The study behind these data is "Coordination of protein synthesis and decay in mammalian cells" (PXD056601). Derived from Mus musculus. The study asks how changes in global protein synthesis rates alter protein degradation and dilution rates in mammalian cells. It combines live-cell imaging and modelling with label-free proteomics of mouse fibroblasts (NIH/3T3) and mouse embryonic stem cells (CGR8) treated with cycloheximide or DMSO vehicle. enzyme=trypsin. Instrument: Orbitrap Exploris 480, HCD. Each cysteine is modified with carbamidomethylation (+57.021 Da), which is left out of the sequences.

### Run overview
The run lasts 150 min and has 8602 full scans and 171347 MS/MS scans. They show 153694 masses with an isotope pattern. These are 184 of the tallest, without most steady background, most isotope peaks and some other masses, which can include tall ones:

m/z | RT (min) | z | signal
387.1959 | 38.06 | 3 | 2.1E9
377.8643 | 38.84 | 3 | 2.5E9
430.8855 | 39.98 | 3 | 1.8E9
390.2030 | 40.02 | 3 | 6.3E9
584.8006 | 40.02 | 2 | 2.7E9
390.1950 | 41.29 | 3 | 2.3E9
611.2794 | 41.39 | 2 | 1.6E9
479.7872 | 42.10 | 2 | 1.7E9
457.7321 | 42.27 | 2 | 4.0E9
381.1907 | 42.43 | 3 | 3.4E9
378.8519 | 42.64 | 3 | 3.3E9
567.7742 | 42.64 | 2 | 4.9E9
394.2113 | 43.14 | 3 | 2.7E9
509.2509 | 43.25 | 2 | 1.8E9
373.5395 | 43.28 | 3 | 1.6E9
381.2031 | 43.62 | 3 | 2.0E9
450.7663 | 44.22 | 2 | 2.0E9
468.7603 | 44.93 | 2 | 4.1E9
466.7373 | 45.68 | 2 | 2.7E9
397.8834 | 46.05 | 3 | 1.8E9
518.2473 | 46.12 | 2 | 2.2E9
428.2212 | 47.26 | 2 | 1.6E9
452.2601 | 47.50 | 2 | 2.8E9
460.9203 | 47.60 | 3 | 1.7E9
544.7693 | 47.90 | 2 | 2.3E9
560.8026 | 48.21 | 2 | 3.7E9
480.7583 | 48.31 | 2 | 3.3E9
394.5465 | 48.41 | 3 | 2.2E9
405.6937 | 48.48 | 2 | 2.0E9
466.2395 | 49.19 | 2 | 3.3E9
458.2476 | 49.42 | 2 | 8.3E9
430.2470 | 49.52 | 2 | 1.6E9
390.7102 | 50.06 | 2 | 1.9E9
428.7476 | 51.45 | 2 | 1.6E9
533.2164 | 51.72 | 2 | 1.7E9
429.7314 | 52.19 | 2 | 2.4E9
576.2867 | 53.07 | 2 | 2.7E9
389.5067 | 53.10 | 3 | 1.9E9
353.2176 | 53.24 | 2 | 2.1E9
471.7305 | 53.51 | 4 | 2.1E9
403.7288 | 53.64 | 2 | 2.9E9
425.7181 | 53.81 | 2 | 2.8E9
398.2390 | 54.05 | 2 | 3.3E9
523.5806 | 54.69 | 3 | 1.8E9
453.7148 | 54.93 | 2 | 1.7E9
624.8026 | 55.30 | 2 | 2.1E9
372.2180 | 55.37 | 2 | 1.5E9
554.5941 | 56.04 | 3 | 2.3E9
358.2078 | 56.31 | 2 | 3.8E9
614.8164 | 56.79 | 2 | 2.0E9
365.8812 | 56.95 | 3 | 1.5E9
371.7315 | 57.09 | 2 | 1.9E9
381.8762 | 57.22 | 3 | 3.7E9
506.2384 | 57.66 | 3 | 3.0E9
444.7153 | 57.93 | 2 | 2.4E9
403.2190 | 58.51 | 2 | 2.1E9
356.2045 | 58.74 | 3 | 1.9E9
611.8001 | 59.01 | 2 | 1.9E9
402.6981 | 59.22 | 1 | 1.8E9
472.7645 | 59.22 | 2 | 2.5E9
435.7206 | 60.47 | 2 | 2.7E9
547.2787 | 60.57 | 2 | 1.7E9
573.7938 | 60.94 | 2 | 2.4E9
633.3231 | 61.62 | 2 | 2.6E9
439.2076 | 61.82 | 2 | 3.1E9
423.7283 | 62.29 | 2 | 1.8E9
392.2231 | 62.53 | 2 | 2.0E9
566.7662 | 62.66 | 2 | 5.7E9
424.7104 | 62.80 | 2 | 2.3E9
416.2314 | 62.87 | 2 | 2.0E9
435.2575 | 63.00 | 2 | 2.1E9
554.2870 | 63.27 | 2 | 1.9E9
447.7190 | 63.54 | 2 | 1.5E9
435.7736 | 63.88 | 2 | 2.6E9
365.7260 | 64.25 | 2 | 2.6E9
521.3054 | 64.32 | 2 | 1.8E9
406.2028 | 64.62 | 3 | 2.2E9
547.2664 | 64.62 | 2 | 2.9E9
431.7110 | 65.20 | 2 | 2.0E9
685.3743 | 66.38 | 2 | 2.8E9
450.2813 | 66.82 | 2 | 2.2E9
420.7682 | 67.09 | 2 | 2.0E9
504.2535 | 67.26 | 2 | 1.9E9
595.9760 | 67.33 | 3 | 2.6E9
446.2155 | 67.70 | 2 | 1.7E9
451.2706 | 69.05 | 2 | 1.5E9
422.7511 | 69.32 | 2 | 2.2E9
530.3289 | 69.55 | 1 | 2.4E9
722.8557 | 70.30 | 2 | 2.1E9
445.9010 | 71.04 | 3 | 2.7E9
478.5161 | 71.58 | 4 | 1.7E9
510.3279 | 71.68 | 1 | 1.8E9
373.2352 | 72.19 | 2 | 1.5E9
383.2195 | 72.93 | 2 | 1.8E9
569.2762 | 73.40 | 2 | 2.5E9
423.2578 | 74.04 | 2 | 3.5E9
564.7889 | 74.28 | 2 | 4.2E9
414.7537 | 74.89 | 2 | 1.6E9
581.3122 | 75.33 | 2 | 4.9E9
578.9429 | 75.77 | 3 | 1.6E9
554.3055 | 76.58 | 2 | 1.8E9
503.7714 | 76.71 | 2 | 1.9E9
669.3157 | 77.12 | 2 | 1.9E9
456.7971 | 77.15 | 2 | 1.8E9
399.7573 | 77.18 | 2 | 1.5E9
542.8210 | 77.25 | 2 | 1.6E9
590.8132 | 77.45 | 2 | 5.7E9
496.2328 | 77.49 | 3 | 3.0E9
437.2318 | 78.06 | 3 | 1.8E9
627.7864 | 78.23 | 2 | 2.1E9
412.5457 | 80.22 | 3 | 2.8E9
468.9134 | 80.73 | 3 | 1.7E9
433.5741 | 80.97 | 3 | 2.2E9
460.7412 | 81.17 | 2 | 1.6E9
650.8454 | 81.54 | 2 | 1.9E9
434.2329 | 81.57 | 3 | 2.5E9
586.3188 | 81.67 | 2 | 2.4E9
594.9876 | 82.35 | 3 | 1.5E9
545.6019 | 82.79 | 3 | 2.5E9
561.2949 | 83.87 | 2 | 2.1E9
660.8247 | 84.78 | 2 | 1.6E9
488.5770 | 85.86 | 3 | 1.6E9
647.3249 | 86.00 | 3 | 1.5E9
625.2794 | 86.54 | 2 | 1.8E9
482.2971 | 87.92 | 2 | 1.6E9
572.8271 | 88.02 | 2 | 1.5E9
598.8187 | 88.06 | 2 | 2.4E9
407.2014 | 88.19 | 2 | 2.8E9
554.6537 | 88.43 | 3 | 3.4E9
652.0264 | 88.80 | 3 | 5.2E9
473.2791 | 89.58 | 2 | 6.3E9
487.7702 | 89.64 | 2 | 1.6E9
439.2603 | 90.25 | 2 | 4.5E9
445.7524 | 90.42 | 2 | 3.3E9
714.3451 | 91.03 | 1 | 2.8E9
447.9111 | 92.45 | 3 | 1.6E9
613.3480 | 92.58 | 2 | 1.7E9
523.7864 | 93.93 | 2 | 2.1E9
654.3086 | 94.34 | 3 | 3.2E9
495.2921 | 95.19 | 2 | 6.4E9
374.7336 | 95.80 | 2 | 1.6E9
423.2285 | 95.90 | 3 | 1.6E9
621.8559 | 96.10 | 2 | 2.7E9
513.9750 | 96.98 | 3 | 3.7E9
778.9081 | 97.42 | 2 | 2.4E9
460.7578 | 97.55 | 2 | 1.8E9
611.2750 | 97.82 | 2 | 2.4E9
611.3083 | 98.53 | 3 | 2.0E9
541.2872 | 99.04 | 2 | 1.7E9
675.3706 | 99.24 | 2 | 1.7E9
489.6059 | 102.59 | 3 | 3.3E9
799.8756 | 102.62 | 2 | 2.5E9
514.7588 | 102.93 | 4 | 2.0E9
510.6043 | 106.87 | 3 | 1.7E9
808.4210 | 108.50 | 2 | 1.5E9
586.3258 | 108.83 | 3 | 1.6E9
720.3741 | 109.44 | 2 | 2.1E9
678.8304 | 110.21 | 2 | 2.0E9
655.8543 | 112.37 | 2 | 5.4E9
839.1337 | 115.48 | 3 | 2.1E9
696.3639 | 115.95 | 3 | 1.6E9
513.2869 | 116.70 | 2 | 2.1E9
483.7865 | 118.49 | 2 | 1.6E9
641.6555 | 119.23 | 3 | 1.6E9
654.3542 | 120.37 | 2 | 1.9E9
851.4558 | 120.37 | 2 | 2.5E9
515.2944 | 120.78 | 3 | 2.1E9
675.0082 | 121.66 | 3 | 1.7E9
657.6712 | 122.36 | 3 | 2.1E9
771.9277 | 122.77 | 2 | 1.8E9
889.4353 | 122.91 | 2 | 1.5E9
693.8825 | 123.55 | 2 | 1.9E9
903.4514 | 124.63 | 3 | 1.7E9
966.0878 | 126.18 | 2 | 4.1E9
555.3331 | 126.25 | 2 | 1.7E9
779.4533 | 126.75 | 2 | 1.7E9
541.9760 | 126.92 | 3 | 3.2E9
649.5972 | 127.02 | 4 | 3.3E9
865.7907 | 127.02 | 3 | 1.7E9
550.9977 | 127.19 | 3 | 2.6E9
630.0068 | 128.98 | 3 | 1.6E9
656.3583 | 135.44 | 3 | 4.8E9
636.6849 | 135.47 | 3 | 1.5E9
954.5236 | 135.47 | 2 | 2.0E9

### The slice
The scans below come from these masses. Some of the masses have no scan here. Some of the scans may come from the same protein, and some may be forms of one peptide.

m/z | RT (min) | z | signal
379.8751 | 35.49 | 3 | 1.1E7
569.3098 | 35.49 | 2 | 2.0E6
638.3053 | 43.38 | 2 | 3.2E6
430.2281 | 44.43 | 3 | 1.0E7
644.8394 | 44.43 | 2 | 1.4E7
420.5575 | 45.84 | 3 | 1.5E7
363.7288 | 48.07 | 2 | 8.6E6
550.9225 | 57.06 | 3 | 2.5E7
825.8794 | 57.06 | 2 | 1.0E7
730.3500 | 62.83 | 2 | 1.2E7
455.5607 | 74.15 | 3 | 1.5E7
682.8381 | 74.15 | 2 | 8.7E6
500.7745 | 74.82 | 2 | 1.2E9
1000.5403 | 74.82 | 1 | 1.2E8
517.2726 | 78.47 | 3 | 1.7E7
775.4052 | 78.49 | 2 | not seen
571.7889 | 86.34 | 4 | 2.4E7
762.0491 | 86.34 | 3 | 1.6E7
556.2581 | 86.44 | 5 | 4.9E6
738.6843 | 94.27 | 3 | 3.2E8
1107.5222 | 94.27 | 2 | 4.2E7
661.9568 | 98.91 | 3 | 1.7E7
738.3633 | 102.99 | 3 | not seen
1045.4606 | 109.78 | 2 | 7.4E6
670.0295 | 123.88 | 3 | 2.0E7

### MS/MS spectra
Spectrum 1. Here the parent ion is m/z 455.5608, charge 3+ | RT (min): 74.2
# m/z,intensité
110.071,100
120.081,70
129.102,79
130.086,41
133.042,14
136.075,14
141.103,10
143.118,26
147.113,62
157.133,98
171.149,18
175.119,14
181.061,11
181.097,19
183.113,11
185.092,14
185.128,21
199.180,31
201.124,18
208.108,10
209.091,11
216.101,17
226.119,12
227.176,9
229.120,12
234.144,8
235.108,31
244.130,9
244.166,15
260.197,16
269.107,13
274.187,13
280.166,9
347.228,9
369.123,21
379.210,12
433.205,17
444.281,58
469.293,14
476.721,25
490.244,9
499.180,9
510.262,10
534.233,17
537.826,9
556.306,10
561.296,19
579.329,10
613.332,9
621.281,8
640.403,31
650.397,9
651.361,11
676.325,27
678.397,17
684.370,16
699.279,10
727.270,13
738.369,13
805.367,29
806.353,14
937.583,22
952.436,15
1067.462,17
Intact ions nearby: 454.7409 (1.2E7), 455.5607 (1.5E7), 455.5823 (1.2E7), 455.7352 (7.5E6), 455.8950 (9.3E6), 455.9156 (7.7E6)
Interpreted peaks:
120.081  Imm-F
129.102  y1-H2O
130.086  y1-NH3
147.113  y1
157.133  a2
185.128  b2
244.130  y2-H2O
433.205  y4
476.721  y8(2+)
534.233  y9(2+)
561.296  y5
676.325  y6
805.367  y7
952.436  y8
1067.462  y9
First choice: ALLDFEDKNGDK
Confidence: near certain

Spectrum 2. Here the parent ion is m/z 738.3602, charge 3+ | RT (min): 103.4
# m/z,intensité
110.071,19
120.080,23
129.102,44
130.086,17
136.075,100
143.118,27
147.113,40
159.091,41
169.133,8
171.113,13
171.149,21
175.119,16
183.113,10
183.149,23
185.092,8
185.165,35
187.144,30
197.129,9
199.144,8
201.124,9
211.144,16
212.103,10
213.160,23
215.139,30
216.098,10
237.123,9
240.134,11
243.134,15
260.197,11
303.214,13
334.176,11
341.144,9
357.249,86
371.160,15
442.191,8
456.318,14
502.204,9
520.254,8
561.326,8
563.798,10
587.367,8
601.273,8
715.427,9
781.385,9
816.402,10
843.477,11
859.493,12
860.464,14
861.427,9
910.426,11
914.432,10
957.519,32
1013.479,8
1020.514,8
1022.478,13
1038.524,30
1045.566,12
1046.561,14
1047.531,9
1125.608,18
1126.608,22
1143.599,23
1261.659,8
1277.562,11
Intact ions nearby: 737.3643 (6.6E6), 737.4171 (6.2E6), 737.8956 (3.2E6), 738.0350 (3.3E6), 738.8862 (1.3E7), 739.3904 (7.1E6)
Interpreted peaks:
120.080  Imm-F
143.118  a2
171.113  b2
175.119  y1
240.134  b3-H2O
781.385  y7
910.426  y8
1020.514  y9-H2O
1038.524  y9
First choice: GLSENTTEETLKESFEGSVR
Confidence: very likely
Another precursor seems to contribute: LGYWNQQMVPIK [z=2] - y1 147.113, y2 260.197, b3 334.176, y3 357.249, y4 456.318, b4 520.254, y7 843.477, y8 957.519, y9 1143.599

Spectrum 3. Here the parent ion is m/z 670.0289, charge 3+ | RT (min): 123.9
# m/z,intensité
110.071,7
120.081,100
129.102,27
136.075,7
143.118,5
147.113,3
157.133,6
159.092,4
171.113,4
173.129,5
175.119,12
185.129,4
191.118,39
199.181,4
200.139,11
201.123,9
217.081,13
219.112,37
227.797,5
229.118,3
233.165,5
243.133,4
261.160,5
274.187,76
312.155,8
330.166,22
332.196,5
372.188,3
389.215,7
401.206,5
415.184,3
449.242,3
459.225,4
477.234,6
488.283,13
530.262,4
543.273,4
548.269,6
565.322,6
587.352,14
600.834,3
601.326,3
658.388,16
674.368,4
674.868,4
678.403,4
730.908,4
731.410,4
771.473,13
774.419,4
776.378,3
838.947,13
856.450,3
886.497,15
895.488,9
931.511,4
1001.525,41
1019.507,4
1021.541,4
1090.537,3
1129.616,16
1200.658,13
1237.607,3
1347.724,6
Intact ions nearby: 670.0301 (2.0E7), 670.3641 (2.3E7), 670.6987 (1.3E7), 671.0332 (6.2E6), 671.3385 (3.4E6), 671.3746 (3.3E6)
Interpreted peaks:
120.081  Imm-F
143.118  int. AV-CO
157.133  int. AI-CO
171.113  int. AV
173.129  int. IS-CO
175.119  y1
185.129  int. AI
191.118  a2
200.139  int. AK
201.123  int. IS
217.081  int. SE
219.112  b2
229.118  int. DL
233.165  int. LF-CO
243.133  int. EL
261.160  int. LF
274.187  y2
312.155  int. ISE-H2O
330.166  int. ISE
332.196  b3
372.188  y3-NH3
389.215  y3
415.184  int. N[+0.9840]DLA
477.234  int. SELF
488.283  y4
530.262  b5-H2O
548.269  b5
587.352  y5
600.834  y11(2+)
658.388  y6
674.368  y12(2+)
674.868  y12(2+) M+1
730.908  y13(2+)
731.410  y13(2+) M+1
771.473  y7
838.947  y15(2+)
886.497  y8
895.488  y16(2+)
1001.525  y9
1129.616  y10
1200.658  y11
1237.607  b11
1347.724  y12
First choice: FAISELFAKN[+0.9840]DLAVVDVR
Confidence: near certain

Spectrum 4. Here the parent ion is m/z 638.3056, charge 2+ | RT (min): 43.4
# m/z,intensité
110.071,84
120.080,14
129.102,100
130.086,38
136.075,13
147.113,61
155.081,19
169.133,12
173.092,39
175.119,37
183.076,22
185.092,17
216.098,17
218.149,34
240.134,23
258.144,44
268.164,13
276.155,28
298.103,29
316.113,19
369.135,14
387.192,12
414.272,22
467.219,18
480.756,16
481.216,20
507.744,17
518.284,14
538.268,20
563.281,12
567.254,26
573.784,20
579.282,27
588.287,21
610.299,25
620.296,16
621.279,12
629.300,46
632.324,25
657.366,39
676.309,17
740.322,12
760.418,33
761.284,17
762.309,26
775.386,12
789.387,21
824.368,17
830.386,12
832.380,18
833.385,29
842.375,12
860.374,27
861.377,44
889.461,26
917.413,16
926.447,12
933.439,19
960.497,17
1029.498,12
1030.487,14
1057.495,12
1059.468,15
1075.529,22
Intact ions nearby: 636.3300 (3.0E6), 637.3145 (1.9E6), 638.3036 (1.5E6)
Interpreted peaks:
129.102  y1-H2O
130.086  y1-NH3
147.113  y1
173.092  a2
183.076  b2-H2O
258.144  y2-H2O
276.155  y2
298.103  b3-H2O
316.113  b3
480.756  y8(2+)
518.284  y4
538.268  y9(2+)
573.784  y10(2+)
629.300  precursor-H2O(2+)
632.324  y5
740.322  b7-H2O
760.418  y6
889.461  y7
960.497  y8
1075.529  y9
First choice: EADAEKNLEEK
Confidence: near certain

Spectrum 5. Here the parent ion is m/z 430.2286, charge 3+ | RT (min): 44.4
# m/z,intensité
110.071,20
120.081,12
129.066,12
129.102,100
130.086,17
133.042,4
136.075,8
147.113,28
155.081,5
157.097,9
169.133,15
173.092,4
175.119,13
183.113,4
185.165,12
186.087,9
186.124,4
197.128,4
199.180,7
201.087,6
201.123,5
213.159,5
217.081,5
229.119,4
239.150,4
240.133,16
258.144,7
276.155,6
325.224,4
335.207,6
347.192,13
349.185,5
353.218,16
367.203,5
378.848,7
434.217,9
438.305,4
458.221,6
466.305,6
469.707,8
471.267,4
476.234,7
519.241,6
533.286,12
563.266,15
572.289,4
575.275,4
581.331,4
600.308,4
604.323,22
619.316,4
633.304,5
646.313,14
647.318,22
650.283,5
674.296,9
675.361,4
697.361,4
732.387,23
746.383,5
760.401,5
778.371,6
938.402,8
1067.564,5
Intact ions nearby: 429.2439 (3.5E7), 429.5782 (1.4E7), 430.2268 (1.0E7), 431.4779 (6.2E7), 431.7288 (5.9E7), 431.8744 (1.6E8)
Interpreted peaks:
120.081  b2-H2O(2+)
129.102  y1-H2O
130.086  y1-NH3
147.113  y1
239.150  b2-H2O
240.133  b2-NH3
258.144  y2-H2O
276.155  y2
347.192  y3
353.218  b3-NH3
458.221  y4-H2O
466.305  b4-NH3
476.234  y4
563.266  y5
581.331  b5-NH3
674.296  y6-NH3
First choice: QKILDQSEAEK
Confidence: near certain

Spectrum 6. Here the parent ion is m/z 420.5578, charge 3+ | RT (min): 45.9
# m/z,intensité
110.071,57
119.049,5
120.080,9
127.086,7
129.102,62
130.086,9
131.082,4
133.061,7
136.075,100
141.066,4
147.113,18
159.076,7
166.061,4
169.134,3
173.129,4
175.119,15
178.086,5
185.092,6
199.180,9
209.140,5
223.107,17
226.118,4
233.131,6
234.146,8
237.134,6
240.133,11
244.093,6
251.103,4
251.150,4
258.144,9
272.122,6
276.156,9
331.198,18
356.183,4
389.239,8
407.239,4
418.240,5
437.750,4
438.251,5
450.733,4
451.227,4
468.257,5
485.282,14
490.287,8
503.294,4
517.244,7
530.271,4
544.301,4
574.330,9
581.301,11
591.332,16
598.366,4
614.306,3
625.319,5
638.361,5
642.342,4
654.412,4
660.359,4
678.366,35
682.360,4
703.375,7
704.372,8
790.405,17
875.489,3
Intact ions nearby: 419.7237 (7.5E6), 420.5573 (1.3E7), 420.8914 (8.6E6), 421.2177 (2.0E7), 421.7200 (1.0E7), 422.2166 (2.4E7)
Interpreted peaks:
175.119  y1
199.180  a2
450.733  y8-H2O(2+)
451.227  y8-NH3(2+)
485.282  y4-H2O
503.294  y4
517.244  y9(2+)
574.330  y5
703.375  y6
790.405  y7
First choice: ILDQSEAEKAR
Confidence: very likely

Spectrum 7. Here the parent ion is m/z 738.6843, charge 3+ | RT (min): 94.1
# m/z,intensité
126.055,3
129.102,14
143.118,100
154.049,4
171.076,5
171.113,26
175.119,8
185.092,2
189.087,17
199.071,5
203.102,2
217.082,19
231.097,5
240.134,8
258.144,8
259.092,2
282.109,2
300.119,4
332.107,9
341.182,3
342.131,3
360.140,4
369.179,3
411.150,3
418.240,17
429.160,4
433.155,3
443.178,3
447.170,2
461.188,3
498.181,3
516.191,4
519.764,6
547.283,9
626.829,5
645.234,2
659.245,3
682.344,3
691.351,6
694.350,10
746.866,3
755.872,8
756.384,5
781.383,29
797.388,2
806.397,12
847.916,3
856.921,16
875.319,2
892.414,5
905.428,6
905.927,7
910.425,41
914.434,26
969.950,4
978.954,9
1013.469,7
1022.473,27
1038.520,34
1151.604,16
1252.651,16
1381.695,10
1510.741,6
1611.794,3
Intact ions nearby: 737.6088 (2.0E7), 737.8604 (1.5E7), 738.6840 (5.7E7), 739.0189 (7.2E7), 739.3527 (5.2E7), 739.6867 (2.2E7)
Interpreted peaks:
143.118  a2
171.113  b2
175.119  y1
185.092  int. TT-H2O
189.087  int. SE-CO
199.071  int. SE-H2O
203.102  int. TT
217.082  int. SE
231.097  int. TE
240.134  b3-H2O
258.144  b3
259.092  int. EE
332.107  int. SED
342.131  int. TEE-H2O
360.140  int. TEE
369.179  b4-H2O
418.240  y4
433.155  int. SEDT
447.170  int. EDTT
461.188  int. TTEE
519.764  y9(2+)
547.283  y5
626.829  y11(2+)
682.344  y12-H2O(2+)
691.351  y12(2+)
694.350  y6
746.866  y13-H2O(2+)
755.872  y13(2+)
781.383  y7
797.388  y14-H2O(2+)
806.397  y14(2+)
847.916  y15-H2O(2+)
856.921  y15(2+)
892.414  y8-H2O
905.428  y16-H2O(2+)
905.927  y16-NH3(2+)
910.425  y8
914.434  y16(2+)
969.950  y17-H2O(2+)
978.954  y17(2+)
1013.469  y18-H2O(2+)
1022.473  y18(2+)
1038.520  y9
1151.604  y10
1252.651  y11
1381.695  y12
1510.741  y13
1611.794  y14
First choice: GLSEDTTEETLKESFEGSVR
Confidence: near certain

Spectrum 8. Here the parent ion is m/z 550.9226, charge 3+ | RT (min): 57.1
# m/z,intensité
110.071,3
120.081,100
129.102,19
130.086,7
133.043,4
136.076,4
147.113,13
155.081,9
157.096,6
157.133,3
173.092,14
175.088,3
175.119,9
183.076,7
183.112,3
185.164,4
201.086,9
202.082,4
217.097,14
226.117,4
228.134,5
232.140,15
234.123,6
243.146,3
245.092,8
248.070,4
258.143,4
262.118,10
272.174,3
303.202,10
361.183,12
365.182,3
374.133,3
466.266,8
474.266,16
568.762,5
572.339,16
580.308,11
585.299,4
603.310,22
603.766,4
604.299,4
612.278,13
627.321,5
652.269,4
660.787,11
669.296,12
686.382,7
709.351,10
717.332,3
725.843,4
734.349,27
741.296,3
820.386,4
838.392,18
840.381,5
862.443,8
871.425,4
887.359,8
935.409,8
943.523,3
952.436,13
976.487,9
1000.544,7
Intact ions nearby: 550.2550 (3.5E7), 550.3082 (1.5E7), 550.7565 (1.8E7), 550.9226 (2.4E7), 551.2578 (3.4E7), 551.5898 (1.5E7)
Interpreted peaks:
133.043  Imm-C(cam)
173.092  a2
175.119  y1
183.076  b2-H2O
201.086  b2
232.140  y2
361.183  y3
474.266  y4
568.762  y9(2+)
585.299  y5-H2O
603.310  y5
603.766  y10-NH3(2+)
612.278  y10(2+)
660.787  y11-NH3(2+)
669.296  y11(2+)
725.843  y12(2+)
734.349  y6
862.443  y7
976.487  y8
First choice: EALNSCNKMEIEGR
Confidence: near certain
Another precursor seems to contribute: FNEENYGVK [z=2] - y1 147.113, b2 262.118, y3 303.202, y4 466.266, y5 580.308, y6 709.351, y7 838.392, y8 952.436

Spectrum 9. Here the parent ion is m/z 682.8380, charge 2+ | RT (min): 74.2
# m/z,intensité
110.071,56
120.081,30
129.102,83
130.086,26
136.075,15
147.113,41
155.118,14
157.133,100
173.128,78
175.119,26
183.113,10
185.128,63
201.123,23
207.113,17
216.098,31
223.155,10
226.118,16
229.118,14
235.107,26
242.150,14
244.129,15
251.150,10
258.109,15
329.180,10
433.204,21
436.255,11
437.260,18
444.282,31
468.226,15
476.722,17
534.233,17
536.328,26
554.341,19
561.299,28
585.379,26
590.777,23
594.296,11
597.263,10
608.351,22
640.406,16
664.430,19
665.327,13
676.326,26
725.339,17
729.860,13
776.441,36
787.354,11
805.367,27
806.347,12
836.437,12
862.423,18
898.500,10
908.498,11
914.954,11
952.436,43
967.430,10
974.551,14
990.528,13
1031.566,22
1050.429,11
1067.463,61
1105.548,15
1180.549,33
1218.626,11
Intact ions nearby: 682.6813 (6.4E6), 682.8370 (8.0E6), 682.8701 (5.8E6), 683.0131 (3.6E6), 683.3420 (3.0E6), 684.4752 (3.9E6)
Same neutral mass as scan 1, at another charge and at about the same time. Shared peaks include scan 1's y4, y5, y6, y7, y8, y8(2+), y9 and y9(2+).
Interpreted peaks:
120.081  Imm-F
129.102  y1-H2O
130.086  y1-NH3
147.113  y1
157.133  a2
185.128  b2
244.129  y2-H2O
433.204  y4
476.722  y8(2+)
534.233  y9(2+)
561.299  y5
590.777  y10(2+)
676.326  y6
787.354  y7-H2O
805.367  y7
952.436  y8
1050.429  y9-NH3
1067.463  y9
1180.549  y10
First choice: ALLDFEDKNGDK
Confidence: near certain
Another precursor seems to contribute: SQLQHMPVPSIK [z=2] - b2 216.098, b3 329.180, y4 444.282, b5 594.296, y6 640.406, b6 725.339, y8 908.498, b10 1105.548, b11 1218.626

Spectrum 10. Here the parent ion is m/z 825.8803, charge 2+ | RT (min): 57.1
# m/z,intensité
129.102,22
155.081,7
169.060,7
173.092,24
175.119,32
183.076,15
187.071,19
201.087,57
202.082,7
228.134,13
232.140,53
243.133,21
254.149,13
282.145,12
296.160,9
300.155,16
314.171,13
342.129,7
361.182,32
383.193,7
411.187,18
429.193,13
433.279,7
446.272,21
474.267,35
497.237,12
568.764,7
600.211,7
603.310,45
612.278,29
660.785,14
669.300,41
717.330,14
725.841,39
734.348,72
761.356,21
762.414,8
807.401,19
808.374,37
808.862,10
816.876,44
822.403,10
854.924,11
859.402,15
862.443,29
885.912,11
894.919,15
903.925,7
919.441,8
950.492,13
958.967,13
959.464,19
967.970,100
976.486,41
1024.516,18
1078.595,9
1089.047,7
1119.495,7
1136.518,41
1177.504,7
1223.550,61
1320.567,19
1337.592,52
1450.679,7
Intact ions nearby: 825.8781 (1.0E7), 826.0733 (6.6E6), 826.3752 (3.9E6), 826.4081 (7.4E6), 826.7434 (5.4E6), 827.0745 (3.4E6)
Same neutral mass as scan 8, at another charge and at about the same time. Recurring here: scan 8's y5, y6, y7, y8, y9(2+), y10(2+), y11(2+) and y12(2+).
Interpreted peaks:
169.060  int. EG-H2O
173.092  a2
175.119  y1
183.076  b2-H2O
187.071  int. EG
201.087  b2
202.082  int. NS
228.134  int. LN
232.140  y2
243.133  int. EI
282.145  int. IEG-H2O
296.160  b3-H2O
300.155  int. IEG
314.171  b3
361.182  y3
411.187  b4-NH3
474.267  y4
497.237  b5-H2O
568.764  y9(2+)
603.310  y5
612.278  y10(2+)
660.785  y11-NH3(2+)
669.300  y11(2+)
717.330  y6-NH3
725.841  y12(2+)
734.348  y6
761.356  y13(2+)
816.876  precursor-H2O(2+)
862.443  y7
959.464  y8-NH3
976.486  y8
1119.495  y9-NH3
1136.518  y9
1177.504  b10
1223.550  y10
1320.567  y11-NH3
1337.592  y11
1450.679  y12
First choice: EALNSCNKMEIEGR
Confidence: near certain

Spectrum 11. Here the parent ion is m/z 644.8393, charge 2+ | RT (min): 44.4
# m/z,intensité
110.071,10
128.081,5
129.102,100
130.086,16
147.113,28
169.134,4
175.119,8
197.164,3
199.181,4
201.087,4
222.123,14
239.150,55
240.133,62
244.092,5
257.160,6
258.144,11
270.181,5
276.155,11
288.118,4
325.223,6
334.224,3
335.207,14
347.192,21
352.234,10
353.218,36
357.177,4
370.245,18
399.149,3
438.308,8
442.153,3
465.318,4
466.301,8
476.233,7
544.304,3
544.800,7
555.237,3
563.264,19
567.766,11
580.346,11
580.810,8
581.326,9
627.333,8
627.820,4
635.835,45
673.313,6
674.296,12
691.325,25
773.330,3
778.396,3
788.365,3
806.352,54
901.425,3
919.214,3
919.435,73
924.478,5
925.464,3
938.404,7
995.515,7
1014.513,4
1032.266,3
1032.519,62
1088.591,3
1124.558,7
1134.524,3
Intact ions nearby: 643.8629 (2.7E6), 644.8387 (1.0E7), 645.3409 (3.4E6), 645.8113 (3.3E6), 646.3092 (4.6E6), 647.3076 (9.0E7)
The same neutral mass as scan 5, at another charge and at about the same time. Shared peaks include that scan's y1, y2, y3, y4 and y5.
Interpreted peaks:
129.102  y1-H2O
130.086  y1-NH3
147.113  y1
201.087  int. EA
239.150  b2-H2O
240.133  b2-NH3
244.092  int. DQ
257.160  b2
258.144  y2-H2O
276.155  y2
288.118  int. SEA
347.192  y3
352.234  b3-H2O
353.218  b3-NH3
357.177  int. LDQ
370.245  b3
465.318  b4-H2O
466.301  b4-NH3
476.233  y4
563.264  y5
580.346  b5-H2O
580.810  y10(2+)
581.326  b5-NH3
635.835  precursor-H2O(2+)
673.313  y6-H2O
674.296  y6-NH3
691.325  y6
806.352  y7
901.425  y8-H2O
919.435  y8
924.478  b8-H2O
925.464  b8-NH3
995.515  b9-H2O
1014.513  y9-H2O
1032.519  y9
1124.558  b10-H2O
First choice: QKILDQSEAEK
Confidence: near certain

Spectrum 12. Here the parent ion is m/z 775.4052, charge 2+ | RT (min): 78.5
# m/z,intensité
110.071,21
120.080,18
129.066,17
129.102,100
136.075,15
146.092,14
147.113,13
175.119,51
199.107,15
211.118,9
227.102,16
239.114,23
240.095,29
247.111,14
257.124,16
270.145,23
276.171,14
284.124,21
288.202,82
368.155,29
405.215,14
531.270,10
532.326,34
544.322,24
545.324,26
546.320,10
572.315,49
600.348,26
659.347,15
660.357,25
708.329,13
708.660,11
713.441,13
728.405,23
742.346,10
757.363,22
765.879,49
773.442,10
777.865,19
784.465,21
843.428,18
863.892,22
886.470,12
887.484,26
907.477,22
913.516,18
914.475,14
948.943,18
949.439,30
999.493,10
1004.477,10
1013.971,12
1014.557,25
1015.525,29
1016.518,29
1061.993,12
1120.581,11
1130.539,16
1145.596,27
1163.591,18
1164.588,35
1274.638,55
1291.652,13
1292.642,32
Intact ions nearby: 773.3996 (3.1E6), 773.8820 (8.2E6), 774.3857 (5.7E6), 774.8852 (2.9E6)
Interpreted peaks:
120.080  Imm-F
175.119  y1
276.171  b2
288.202  y2
405.215  b3
600.348  y6
713.441  y7
784.465  y8
913.516  y9
1014.557  y10
1145.596  y11
1274.638  y12
First choice: FKEMTEALGPGTIR
Confidence: near certain

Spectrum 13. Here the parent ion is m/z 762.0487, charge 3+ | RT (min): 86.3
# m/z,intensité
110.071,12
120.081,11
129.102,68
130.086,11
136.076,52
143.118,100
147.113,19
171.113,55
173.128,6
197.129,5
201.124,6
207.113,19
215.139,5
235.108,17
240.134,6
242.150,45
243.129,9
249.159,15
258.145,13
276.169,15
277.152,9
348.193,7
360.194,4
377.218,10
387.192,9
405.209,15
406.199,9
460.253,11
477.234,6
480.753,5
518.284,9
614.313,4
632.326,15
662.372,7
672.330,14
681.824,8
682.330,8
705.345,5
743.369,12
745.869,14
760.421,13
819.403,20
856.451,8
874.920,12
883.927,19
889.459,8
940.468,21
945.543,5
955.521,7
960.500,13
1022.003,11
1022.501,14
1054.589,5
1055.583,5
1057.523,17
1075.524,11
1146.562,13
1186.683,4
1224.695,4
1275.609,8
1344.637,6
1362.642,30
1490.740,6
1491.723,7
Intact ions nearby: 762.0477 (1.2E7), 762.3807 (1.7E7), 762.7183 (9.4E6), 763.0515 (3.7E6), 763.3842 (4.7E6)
Compared with scan 4, the neutral mass is about 1008.53 Da heavier. Recurring here: that scan's y1, y4, y5, y6, y7, y8, y8(2+) and y9.
Interpreted peaks:
120.081  Imm-F
129.102  y1-H2O
130.086  y1-NH3
136.076  Imm-Y
143.118  a2
147.113  y1
171.113  b2
207.113  int. AY-CO
235.108  int. AY
242.150  b3
258.145  y2-H2O
276.169  int. FK
348.193  int. IAY
377.218  a4
387.192  y3-H2O
405.209  b4
406.199  int. YIE
477.234  int. AYIE
480.753  y8(2+)
518.284  y4
614.313  y5-H2O
632.326  y5
681.824  y12(2+)
682.330  y12(2+) M+1
705.345  y18(3+)
745.869  y13(2+)
760.421  y6
819.403  y14(2+)
874.920  b16-H2O(2+)
883.927  b16(2+)
889.459  y7
940.468  b17(2+)
960.500  y8
1022.003  y17(2+)
1022.501  y17(2+) M+1
1057.523  y18(2+)
1075.524  y9
1146.562  y10
1275.609  y11
1344.637  y12-H2O
1362.642  y12
1490.740  y13
First choice: GIAYIEFKSEADAEKNLEEK
Confidence: near certain
Another precursor seems to contribute: SGYQQAASEHGLVVIAPDTSPR [z=3] - y4 460.253, y6 672.330, y7 743.369, y8 856.451, y9 955.521, y10 1054.589, y12 1224.695

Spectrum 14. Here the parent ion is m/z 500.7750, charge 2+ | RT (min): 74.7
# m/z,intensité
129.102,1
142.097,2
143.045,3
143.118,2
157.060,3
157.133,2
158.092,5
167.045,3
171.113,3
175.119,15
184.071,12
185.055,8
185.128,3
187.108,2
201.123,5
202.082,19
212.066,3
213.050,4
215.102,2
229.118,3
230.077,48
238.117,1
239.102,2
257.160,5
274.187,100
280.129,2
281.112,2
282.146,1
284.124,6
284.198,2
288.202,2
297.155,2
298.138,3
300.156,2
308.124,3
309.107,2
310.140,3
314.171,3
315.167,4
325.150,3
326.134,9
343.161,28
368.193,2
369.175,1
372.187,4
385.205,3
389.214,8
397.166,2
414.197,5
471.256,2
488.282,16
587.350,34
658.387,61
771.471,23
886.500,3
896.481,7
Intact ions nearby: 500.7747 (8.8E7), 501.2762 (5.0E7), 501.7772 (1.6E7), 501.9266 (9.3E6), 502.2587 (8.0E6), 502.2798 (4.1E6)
Relative to scan 3, the neutral mass is about 1007.53 Da lighter. Recurring here: that scan's y1, y2, y3, y4, y5, y6, y7 and y8. Shifted by that mass: scan 3's b11 to 230.077 (b2 here).
Interpreted peaks:
143.118  int. AV-CO
157.133  int. LA-CO
158.092  y1-NH3
171.113  int. AV
175.119  y1
185.128  int. LA
187.108  int. VD-CO
201.123  int. DL-CO
202.082  a2
212.066  b2-H2O
213.050  b2-NH3
215.102  int. VD
229.118  int. DL
230.077  b2
257.160  y2-NH3
274.187  y2
284.198  int. LAV
300.156  int. DLA
314.171  int. VVD
315.167  a3
325.150  b3-H2O
326.134  b3-NH3
343.161  b3
372.187  y3-NH3
385.205  int. AVVD
389.214  y3
414.197  b4
471.256  y4-NH3
488.282  y4
587.350  y5
658.387  y6
771.471  y7
886.500  y8
First choice: NDLAVVDVR
Confidence: near certain

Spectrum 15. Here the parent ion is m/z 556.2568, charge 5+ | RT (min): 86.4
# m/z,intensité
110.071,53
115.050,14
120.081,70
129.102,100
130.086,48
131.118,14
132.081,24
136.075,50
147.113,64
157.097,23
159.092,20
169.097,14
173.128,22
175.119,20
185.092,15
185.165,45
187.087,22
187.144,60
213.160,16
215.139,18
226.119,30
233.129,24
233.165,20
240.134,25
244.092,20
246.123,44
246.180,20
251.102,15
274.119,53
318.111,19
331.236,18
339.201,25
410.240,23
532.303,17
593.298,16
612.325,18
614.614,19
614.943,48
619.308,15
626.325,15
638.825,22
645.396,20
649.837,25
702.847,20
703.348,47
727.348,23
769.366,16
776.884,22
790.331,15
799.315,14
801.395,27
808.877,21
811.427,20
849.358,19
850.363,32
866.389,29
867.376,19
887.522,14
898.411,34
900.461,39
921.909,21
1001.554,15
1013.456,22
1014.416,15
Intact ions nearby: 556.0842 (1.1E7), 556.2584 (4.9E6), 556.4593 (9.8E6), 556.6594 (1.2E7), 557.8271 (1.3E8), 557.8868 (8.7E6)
Interpreted peaks:
110.071  Imm-H
129.102  y1-H2O
130.086  y1-NH3
136.075  Imm-Y
147.113  y1
159.092  Imm-W
173.128  y3(2+)
246.123  a2
246.180  y2
274.119  b2
318.111  int. MEG
619.308  y10(2+)
727.348  y12(2+)
808.877  y13(2+)
866.389  y14(2+)
921.909  y15-NH3(2+)
First choice: SWMEGLTLQDYSEHCKHNESVVK
Confidence: very likely

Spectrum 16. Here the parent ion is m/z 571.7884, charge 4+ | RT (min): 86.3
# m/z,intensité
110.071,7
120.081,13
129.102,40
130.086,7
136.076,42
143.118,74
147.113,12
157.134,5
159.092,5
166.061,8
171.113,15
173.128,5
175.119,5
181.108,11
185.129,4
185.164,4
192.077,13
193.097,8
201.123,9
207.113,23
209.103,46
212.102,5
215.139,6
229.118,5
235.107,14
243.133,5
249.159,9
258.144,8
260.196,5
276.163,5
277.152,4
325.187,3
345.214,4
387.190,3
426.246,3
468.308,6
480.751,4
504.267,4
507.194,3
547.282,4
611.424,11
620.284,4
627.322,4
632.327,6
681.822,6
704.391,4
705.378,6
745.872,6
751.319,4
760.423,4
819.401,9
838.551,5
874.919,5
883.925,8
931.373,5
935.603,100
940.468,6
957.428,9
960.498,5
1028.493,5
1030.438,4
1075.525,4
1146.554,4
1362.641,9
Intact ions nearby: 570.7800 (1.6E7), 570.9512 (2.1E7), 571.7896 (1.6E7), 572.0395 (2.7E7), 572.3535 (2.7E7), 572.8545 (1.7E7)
The same neutral mass as scan 13, at another charge and at about the same time. Recurring here: that scan's y8, y8(2+), y9, y10, y12, y12(2+), y13(2+) and y14(2+).
Interpreted peaks:
120.081  Imm-F
129.102  y1-H2O
130.086  y1-NH3
136.076  Imm-Y
143.118  a2
147.113  y1
171.113  b2
258.144  y2-H2O
387.190  y3-H2O
480.751  y8(2+)
627.322  b17(3+)
632.327  y5
681.822  y12(2+)
745.872  y13(2+)
760.423  y6
819.401  y14(2+)
874.919  b16-H2O(2+)
883.925  b16(2+)
940.468  b17(2+)
960.498  y8
1075.525  y9
1146.554  y10
1362.641  y12
First choice: GIAYIEFKSEADAEKNLEEK
Confidence: near certain

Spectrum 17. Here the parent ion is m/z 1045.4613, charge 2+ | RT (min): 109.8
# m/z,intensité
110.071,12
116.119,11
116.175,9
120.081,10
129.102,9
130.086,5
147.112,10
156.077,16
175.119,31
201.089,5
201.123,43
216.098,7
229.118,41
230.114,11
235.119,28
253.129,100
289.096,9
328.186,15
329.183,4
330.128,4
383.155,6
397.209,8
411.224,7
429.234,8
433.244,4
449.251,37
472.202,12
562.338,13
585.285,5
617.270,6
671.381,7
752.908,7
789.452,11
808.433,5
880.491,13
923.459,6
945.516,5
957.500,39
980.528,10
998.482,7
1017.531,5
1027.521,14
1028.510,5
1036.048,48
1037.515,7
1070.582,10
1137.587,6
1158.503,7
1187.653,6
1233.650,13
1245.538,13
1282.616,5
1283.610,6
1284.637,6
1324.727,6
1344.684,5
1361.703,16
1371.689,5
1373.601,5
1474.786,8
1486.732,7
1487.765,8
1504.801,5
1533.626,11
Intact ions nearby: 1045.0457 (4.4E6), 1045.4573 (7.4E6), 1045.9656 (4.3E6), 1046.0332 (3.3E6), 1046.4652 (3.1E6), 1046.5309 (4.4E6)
Interpreted peaks: none made
First choice: not identified
Some peaks fit a peptide that may have been co-isolated: VAASCGAIQYIPTELDQVR [z=2] - y1 175.119, b4 329.183, b7 617.270, y8 957.500, y9 1070.582, y10 1233.650, y11 1361.703, y12 1474.786

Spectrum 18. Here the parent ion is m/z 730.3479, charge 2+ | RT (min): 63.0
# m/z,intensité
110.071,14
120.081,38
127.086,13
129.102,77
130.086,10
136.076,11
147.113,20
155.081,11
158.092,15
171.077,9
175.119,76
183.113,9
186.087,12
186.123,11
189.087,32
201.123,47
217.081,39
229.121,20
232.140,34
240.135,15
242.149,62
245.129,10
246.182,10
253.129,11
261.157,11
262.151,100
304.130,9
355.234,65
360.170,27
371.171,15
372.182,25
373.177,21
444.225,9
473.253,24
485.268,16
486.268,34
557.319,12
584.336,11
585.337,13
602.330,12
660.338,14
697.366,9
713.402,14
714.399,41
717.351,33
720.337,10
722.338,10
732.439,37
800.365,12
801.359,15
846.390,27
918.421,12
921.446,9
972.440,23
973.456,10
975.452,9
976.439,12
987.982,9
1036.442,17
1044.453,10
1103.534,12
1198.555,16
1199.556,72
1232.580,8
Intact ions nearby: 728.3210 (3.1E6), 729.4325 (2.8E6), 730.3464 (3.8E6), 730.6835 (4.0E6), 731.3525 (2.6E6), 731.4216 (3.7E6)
Interpreted peaks:
158.092  y1-NH3
175.119  y1
232.140  y2
372.182  b6(2+)
660.338  y6
717.351  y7
846.390  y8
1103.534  y10
1232.580  y11
First choice: NLEEKQ[+0.9840]GAEIDGR
Confidence: likely

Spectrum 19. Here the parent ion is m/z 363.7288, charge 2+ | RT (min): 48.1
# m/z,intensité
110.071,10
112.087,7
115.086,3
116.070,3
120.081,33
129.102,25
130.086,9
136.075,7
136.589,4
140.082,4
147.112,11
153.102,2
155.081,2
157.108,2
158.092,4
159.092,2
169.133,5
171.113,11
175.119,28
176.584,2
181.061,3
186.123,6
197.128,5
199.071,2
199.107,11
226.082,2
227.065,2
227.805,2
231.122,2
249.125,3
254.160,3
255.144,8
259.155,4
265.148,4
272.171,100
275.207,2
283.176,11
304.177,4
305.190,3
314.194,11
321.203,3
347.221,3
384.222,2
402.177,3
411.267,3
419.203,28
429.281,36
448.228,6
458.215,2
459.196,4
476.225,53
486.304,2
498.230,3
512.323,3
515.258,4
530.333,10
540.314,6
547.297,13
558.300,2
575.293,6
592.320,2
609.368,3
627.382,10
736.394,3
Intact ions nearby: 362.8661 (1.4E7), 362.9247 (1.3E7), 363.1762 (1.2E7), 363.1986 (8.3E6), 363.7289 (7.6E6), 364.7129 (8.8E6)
Interpreted peaks:
129.102  y1-H2O
130.086  y1-NH3
147.112  y1
169.133  a2
197.128  b2
275.207  y2
305.190  y6-H2O(2+)
314.194  y6(2+)
429.281  y4
512.323  y5-H2O
530.333  y5
609.368  y6-H2O
627.382  y6
First choice: VPTPGKK
Confidence: near certain

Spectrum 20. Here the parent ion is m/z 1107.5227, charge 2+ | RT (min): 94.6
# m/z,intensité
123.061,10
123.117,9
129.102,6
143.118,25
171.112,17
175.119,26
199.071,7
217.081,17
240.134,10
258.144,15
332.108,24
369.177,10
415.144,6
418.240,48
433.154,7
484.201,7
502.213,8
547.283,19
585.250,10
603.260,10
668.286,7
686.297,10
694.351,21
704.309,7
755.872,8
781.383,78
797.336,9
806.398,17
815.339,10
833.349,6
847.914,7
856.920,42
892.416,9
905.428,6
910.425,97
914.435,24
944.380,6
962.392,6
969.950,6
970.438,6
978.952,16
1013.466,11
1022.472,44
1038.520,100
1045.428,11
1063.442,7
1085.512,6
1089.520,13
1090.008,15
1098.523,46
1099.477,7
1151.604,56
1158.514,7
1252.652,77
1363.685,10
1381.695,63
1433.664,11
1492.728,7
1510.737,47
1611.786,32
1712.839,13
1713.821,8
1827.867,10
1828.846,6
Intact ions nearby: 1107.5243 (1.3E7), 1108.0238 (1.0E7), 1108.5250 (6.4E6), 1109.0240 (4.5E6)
Same neutral mass as scan 7, in a different charge state and at about the same time. Recurring here: that scan's y13, y13(2+), y14, y14(2+), y15(2+), y16(2+), y17(2+) and y18(2+).
Interpreted peaks:
143.118  a2
171.112  b2
175.119  y1
199.071  int. SE-H2O
217.081  int. SE
240.134  b3-H2O
258.144  b3
332.108  int. SED
369.177  b4-H2O
418.240  y4
433.154  int. SEDT
484.201  b5-H2O
502.213  b5
547.283  y5
585.250  b6-H2O
603.260  b6
686.297  b7-H2O
694.351  y6
704.309  b7
755.872  y13(2+)
781.383  y7
806.398  y14(2+)
815.339  b8-H2O
833.349  b8
847.914  y15-H2O(2+)
856.920  y15(2+)
892.416  y8-H2O
905.428  y16-H2O(2+)
910.425  y8
914.435  y16(2+)
944.380  b9-H2O
962.392  b9
969.950  y17-H2O(2+)
970.438  y17-NH3(2+)
978.952  y17(2+)
1013.466  y18-H2O(2+)
1022.472  y18(2+)
1038.520  y9
1045.428  b10-H2O
1063.442  b10
1098.523  precursor-H2O(2+)
1151.604  y10
1158.514  b11-H2O
1252.652  y11
1363.685  y12-H2O
1381.695  y12
1433.664  b13
1492.728  y13-H2O
1510.737  y13
1611.786  y14
1712.839  y15
1827.867  y16
First choice: GLSEDTTEETLKESFEGSVR
Confidence: near certain

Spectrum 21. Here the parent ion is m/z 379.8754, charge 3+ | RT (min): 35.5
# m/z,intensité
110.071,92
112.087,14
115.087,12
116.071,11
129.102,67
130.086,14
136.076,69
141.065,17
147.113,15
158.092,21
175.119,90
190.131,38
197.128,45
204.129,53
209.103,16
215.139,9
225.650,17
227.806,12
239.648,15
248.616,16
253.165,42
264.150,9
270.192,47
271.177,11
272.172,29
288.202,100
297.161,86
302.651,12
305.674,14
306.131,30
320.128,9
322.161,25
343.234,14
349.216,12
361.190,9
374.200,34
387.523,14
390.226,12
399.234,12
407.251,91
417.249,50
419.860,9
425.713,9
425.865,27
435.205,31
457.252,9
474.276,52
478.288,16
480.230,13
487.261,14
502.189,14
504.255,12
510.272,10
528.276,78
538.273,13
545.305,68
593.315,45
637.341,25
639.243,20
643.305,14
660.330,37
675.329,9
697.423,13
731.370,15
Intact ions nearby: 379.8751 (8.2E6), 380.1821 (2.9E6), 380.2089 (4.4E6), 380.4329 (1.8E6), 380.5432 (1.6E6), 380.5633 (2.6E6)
Interpreted peaks:
110.071  Imm-H
112.087  Imm-R-NH3
158.092  y1-NH3
175.119  y1
204.129  b3(2+)
209.103  int. HA
239.648  b4(2+)
253.165  b2-NH3
264.150  y4-H2O(2+)
270.192  b2
271.177  y2-NH3
288.202  y2
297.161  b5(2+)
361.190  b6(2+)
374.200  precursor-NH3(3+)
390.226  b3-NH3
399.234  y3-H2O
407.251  b3
417.249  y3
425.713  b7(2+)
478.288  b4
480.230  int. RHAD
504.255  y8-NH3(2+)
528.276  y4-NH3
545.305  y4
593.315  b5
643.305  y5-NH3
660.330  y5
731.370  y6
First choice: LRHADQEIR
Confidence: near certain

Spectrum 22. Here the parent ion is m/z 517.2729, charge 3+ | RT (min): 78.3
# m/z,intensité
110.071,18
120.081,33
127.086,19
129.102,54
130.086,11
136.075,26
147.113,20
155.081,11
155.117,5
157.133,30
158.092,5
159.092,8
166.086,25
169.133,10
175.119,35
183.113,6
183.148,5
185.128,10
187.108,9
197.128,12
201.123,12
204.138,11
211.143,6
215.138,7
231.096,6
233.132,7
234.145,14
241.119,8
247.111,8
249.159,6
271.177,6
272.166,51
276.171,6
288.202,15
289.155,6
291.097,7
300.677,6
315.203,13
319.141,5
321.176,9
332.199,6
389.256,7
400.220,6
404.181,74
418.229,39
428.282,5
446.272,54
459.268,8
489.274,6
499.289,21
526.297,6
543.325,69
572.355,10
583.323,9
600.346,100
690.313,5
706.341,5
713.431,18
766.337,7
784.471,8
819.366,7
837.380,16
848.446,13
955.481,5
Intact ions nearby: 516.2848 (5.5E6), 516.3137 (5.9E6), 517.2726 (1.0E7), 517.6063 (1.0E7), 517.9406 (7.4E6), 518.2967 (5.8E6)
Same neutral mass as scan 12, in a different charge state and at about the same time. The peaks in common include that scan's b2, y1, y2, y6, y7 and y8.
Interpreted peaks:
120.081  Imm-F
127.086  int. GP-CO
155.081  int. GP
157.133  int. AL-CO
158.092  y1-NH3
175.119  y1
185.128  int. AL
197.128  int. TI-H2O
215.138  int. TI
231.096  int. TE
271.177  y2-NH3
272.166  y5(2+)
276.171  b2
288.202  y2
300.677  y6(2+)
446.272  y4
526.297  y5-NH3
543.325  y5
583.323  y6-NH3
600.346  y6
713.431  y7
766.337  b6
784.471  y8
819.366  b7-H2O
837.380  b7
First choice: FKEMTEALGPGTIR
Confidence: near certain

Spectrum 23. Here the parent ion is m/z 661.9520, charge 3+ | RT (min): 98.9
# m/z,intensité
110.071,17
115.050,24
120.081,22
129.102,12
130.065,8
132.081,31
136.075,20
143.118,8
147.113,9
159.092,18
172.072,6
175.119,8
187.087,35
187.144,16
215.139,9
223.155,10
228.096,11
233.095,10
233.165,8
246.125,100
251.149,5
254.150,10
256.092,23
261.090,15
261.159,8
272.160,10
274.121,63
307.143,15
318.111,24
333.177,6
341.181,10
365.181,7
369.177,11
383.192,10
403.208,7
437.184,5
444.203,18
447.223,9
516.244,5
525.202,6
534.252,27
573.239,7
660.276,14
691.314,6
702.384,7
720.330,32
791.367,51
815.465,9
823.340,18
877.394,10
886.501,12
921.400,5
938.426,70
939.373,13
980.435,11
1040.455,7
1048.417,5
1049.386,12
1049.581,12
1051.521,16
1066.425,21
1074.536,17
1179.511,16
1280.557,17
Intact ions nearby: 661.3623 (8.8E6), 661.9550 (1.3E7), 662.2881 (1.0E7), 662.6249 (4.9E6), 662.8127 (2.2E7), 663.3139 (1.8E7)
Interpreted peaks:
110.071  Imm-H
129.102  y1-H2O
136.075  Imm-Y
147.113  y1
159.092  Imm-W
246.125  a2
254.150  int. GLT-H2O
272.160  int. GLT
274.121  b2
307.143  y2
318.111  int. MEG
444.203  y3
525.202  y8-NH3(2+)
573.239  y4
660.276  y5
823.340  y6
1048.417  y8-H2O
1066.425  y8
1179.511  y9
1280.557  y10
First choice: SWMEGLTLQDYSEHCK
Confidence: very likely
Another precursor seems to contribute: DGTLFAWSNGEK [z=2] - y3 333.177, y4 447.223, b5 534.252, y6 720.330, b7 791.367, y9 1051.521

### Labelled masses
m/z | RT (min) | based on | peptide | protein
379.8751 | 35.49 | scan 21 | LRHADQEIR | Mvp
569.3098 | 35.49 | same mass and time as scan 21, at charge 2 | LRHADQEIR | Mvp
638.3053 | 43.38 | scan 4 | EADAEKNLEEK | Ncl
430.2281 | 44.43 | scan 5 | QKILDQSEAEK | Mvp
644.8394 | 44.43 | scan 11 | QKILDQSEAEK | Mvp
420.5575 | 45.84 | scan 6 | ILDQSEAEKAR | Mvp
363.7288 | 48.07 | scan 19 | VPTPGKK | Ncl
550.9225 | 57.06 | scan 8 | EALNSCNKMEIEGR | Ncl
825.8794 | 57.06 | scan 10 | EALNSCNKMEIEGR | Ncl
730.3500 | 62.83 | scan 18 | NLEEKQ[+0.9840]GAEIDGR (uncertain) | Ncl, if the peptide is right
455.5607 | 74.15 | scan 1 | ALLDFEDKNGDK | Mvp
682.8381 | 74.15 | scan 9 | ALLDFEDKNGDK | Mvp
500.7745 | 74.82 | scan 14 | NDLAVVDVR | Ncl
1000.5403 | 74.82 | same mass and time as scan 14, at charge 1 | NDLAVVDVR | Ncl
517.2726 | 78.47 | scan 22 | FKEMTEALGPGTIR | Mvp
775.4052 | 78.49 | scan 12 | FKEMTEALGPGTIR | Mvp
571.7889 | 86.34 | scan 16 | GIAYIEFKSEADAEKNLEEK | Ncl
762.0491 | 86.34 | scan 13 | GIAYIEFKSEADAEKNLEEK | Ncl
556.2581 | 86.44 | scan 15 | SWMEGLTLQDYSEHCKHNESVVK | Psmd14
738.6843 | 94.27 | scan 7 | GLSEDTTEETLKESFEGSVR | Ncl
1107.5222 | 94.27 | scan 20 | GLSEDTTEETLKESFEGSVR | Ncl
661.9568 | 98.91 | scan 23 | SWMEGLTLQDYSEHCK | Psmd14
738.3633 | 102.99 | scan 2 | GLSENTTEETLKESFEGSVR | a variant or close relative of Ncl
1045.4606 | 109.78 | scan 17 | unlabelled | -
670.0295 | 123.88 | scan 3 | FAISELFAKN[+0.9840]DLAVVDVR | Ncl

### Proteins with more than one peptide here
- Scans 1, 5, 6, 9, 11, 12, 21 and 22: 5 peptides of Major vault protein (Mvp, Q9EQK5). These scans cover residues 83-91, 125-136, 691-703 and 795-808 of its 861 residues.
- Scans 2, 3, 4, 7, 8, 10, 13, 14, 16, 19 and 20: 8 peptides of Nucleolin (Ncl, P09405) or of its close relatives. Scan 18 may belong here too.
- Scans 15 and 23: 2 peptides of 26S proteasome non-ATPase regulatory subunit 14 (Psmd14, O35593). These scans cover residues 224-246 of its 310 residues.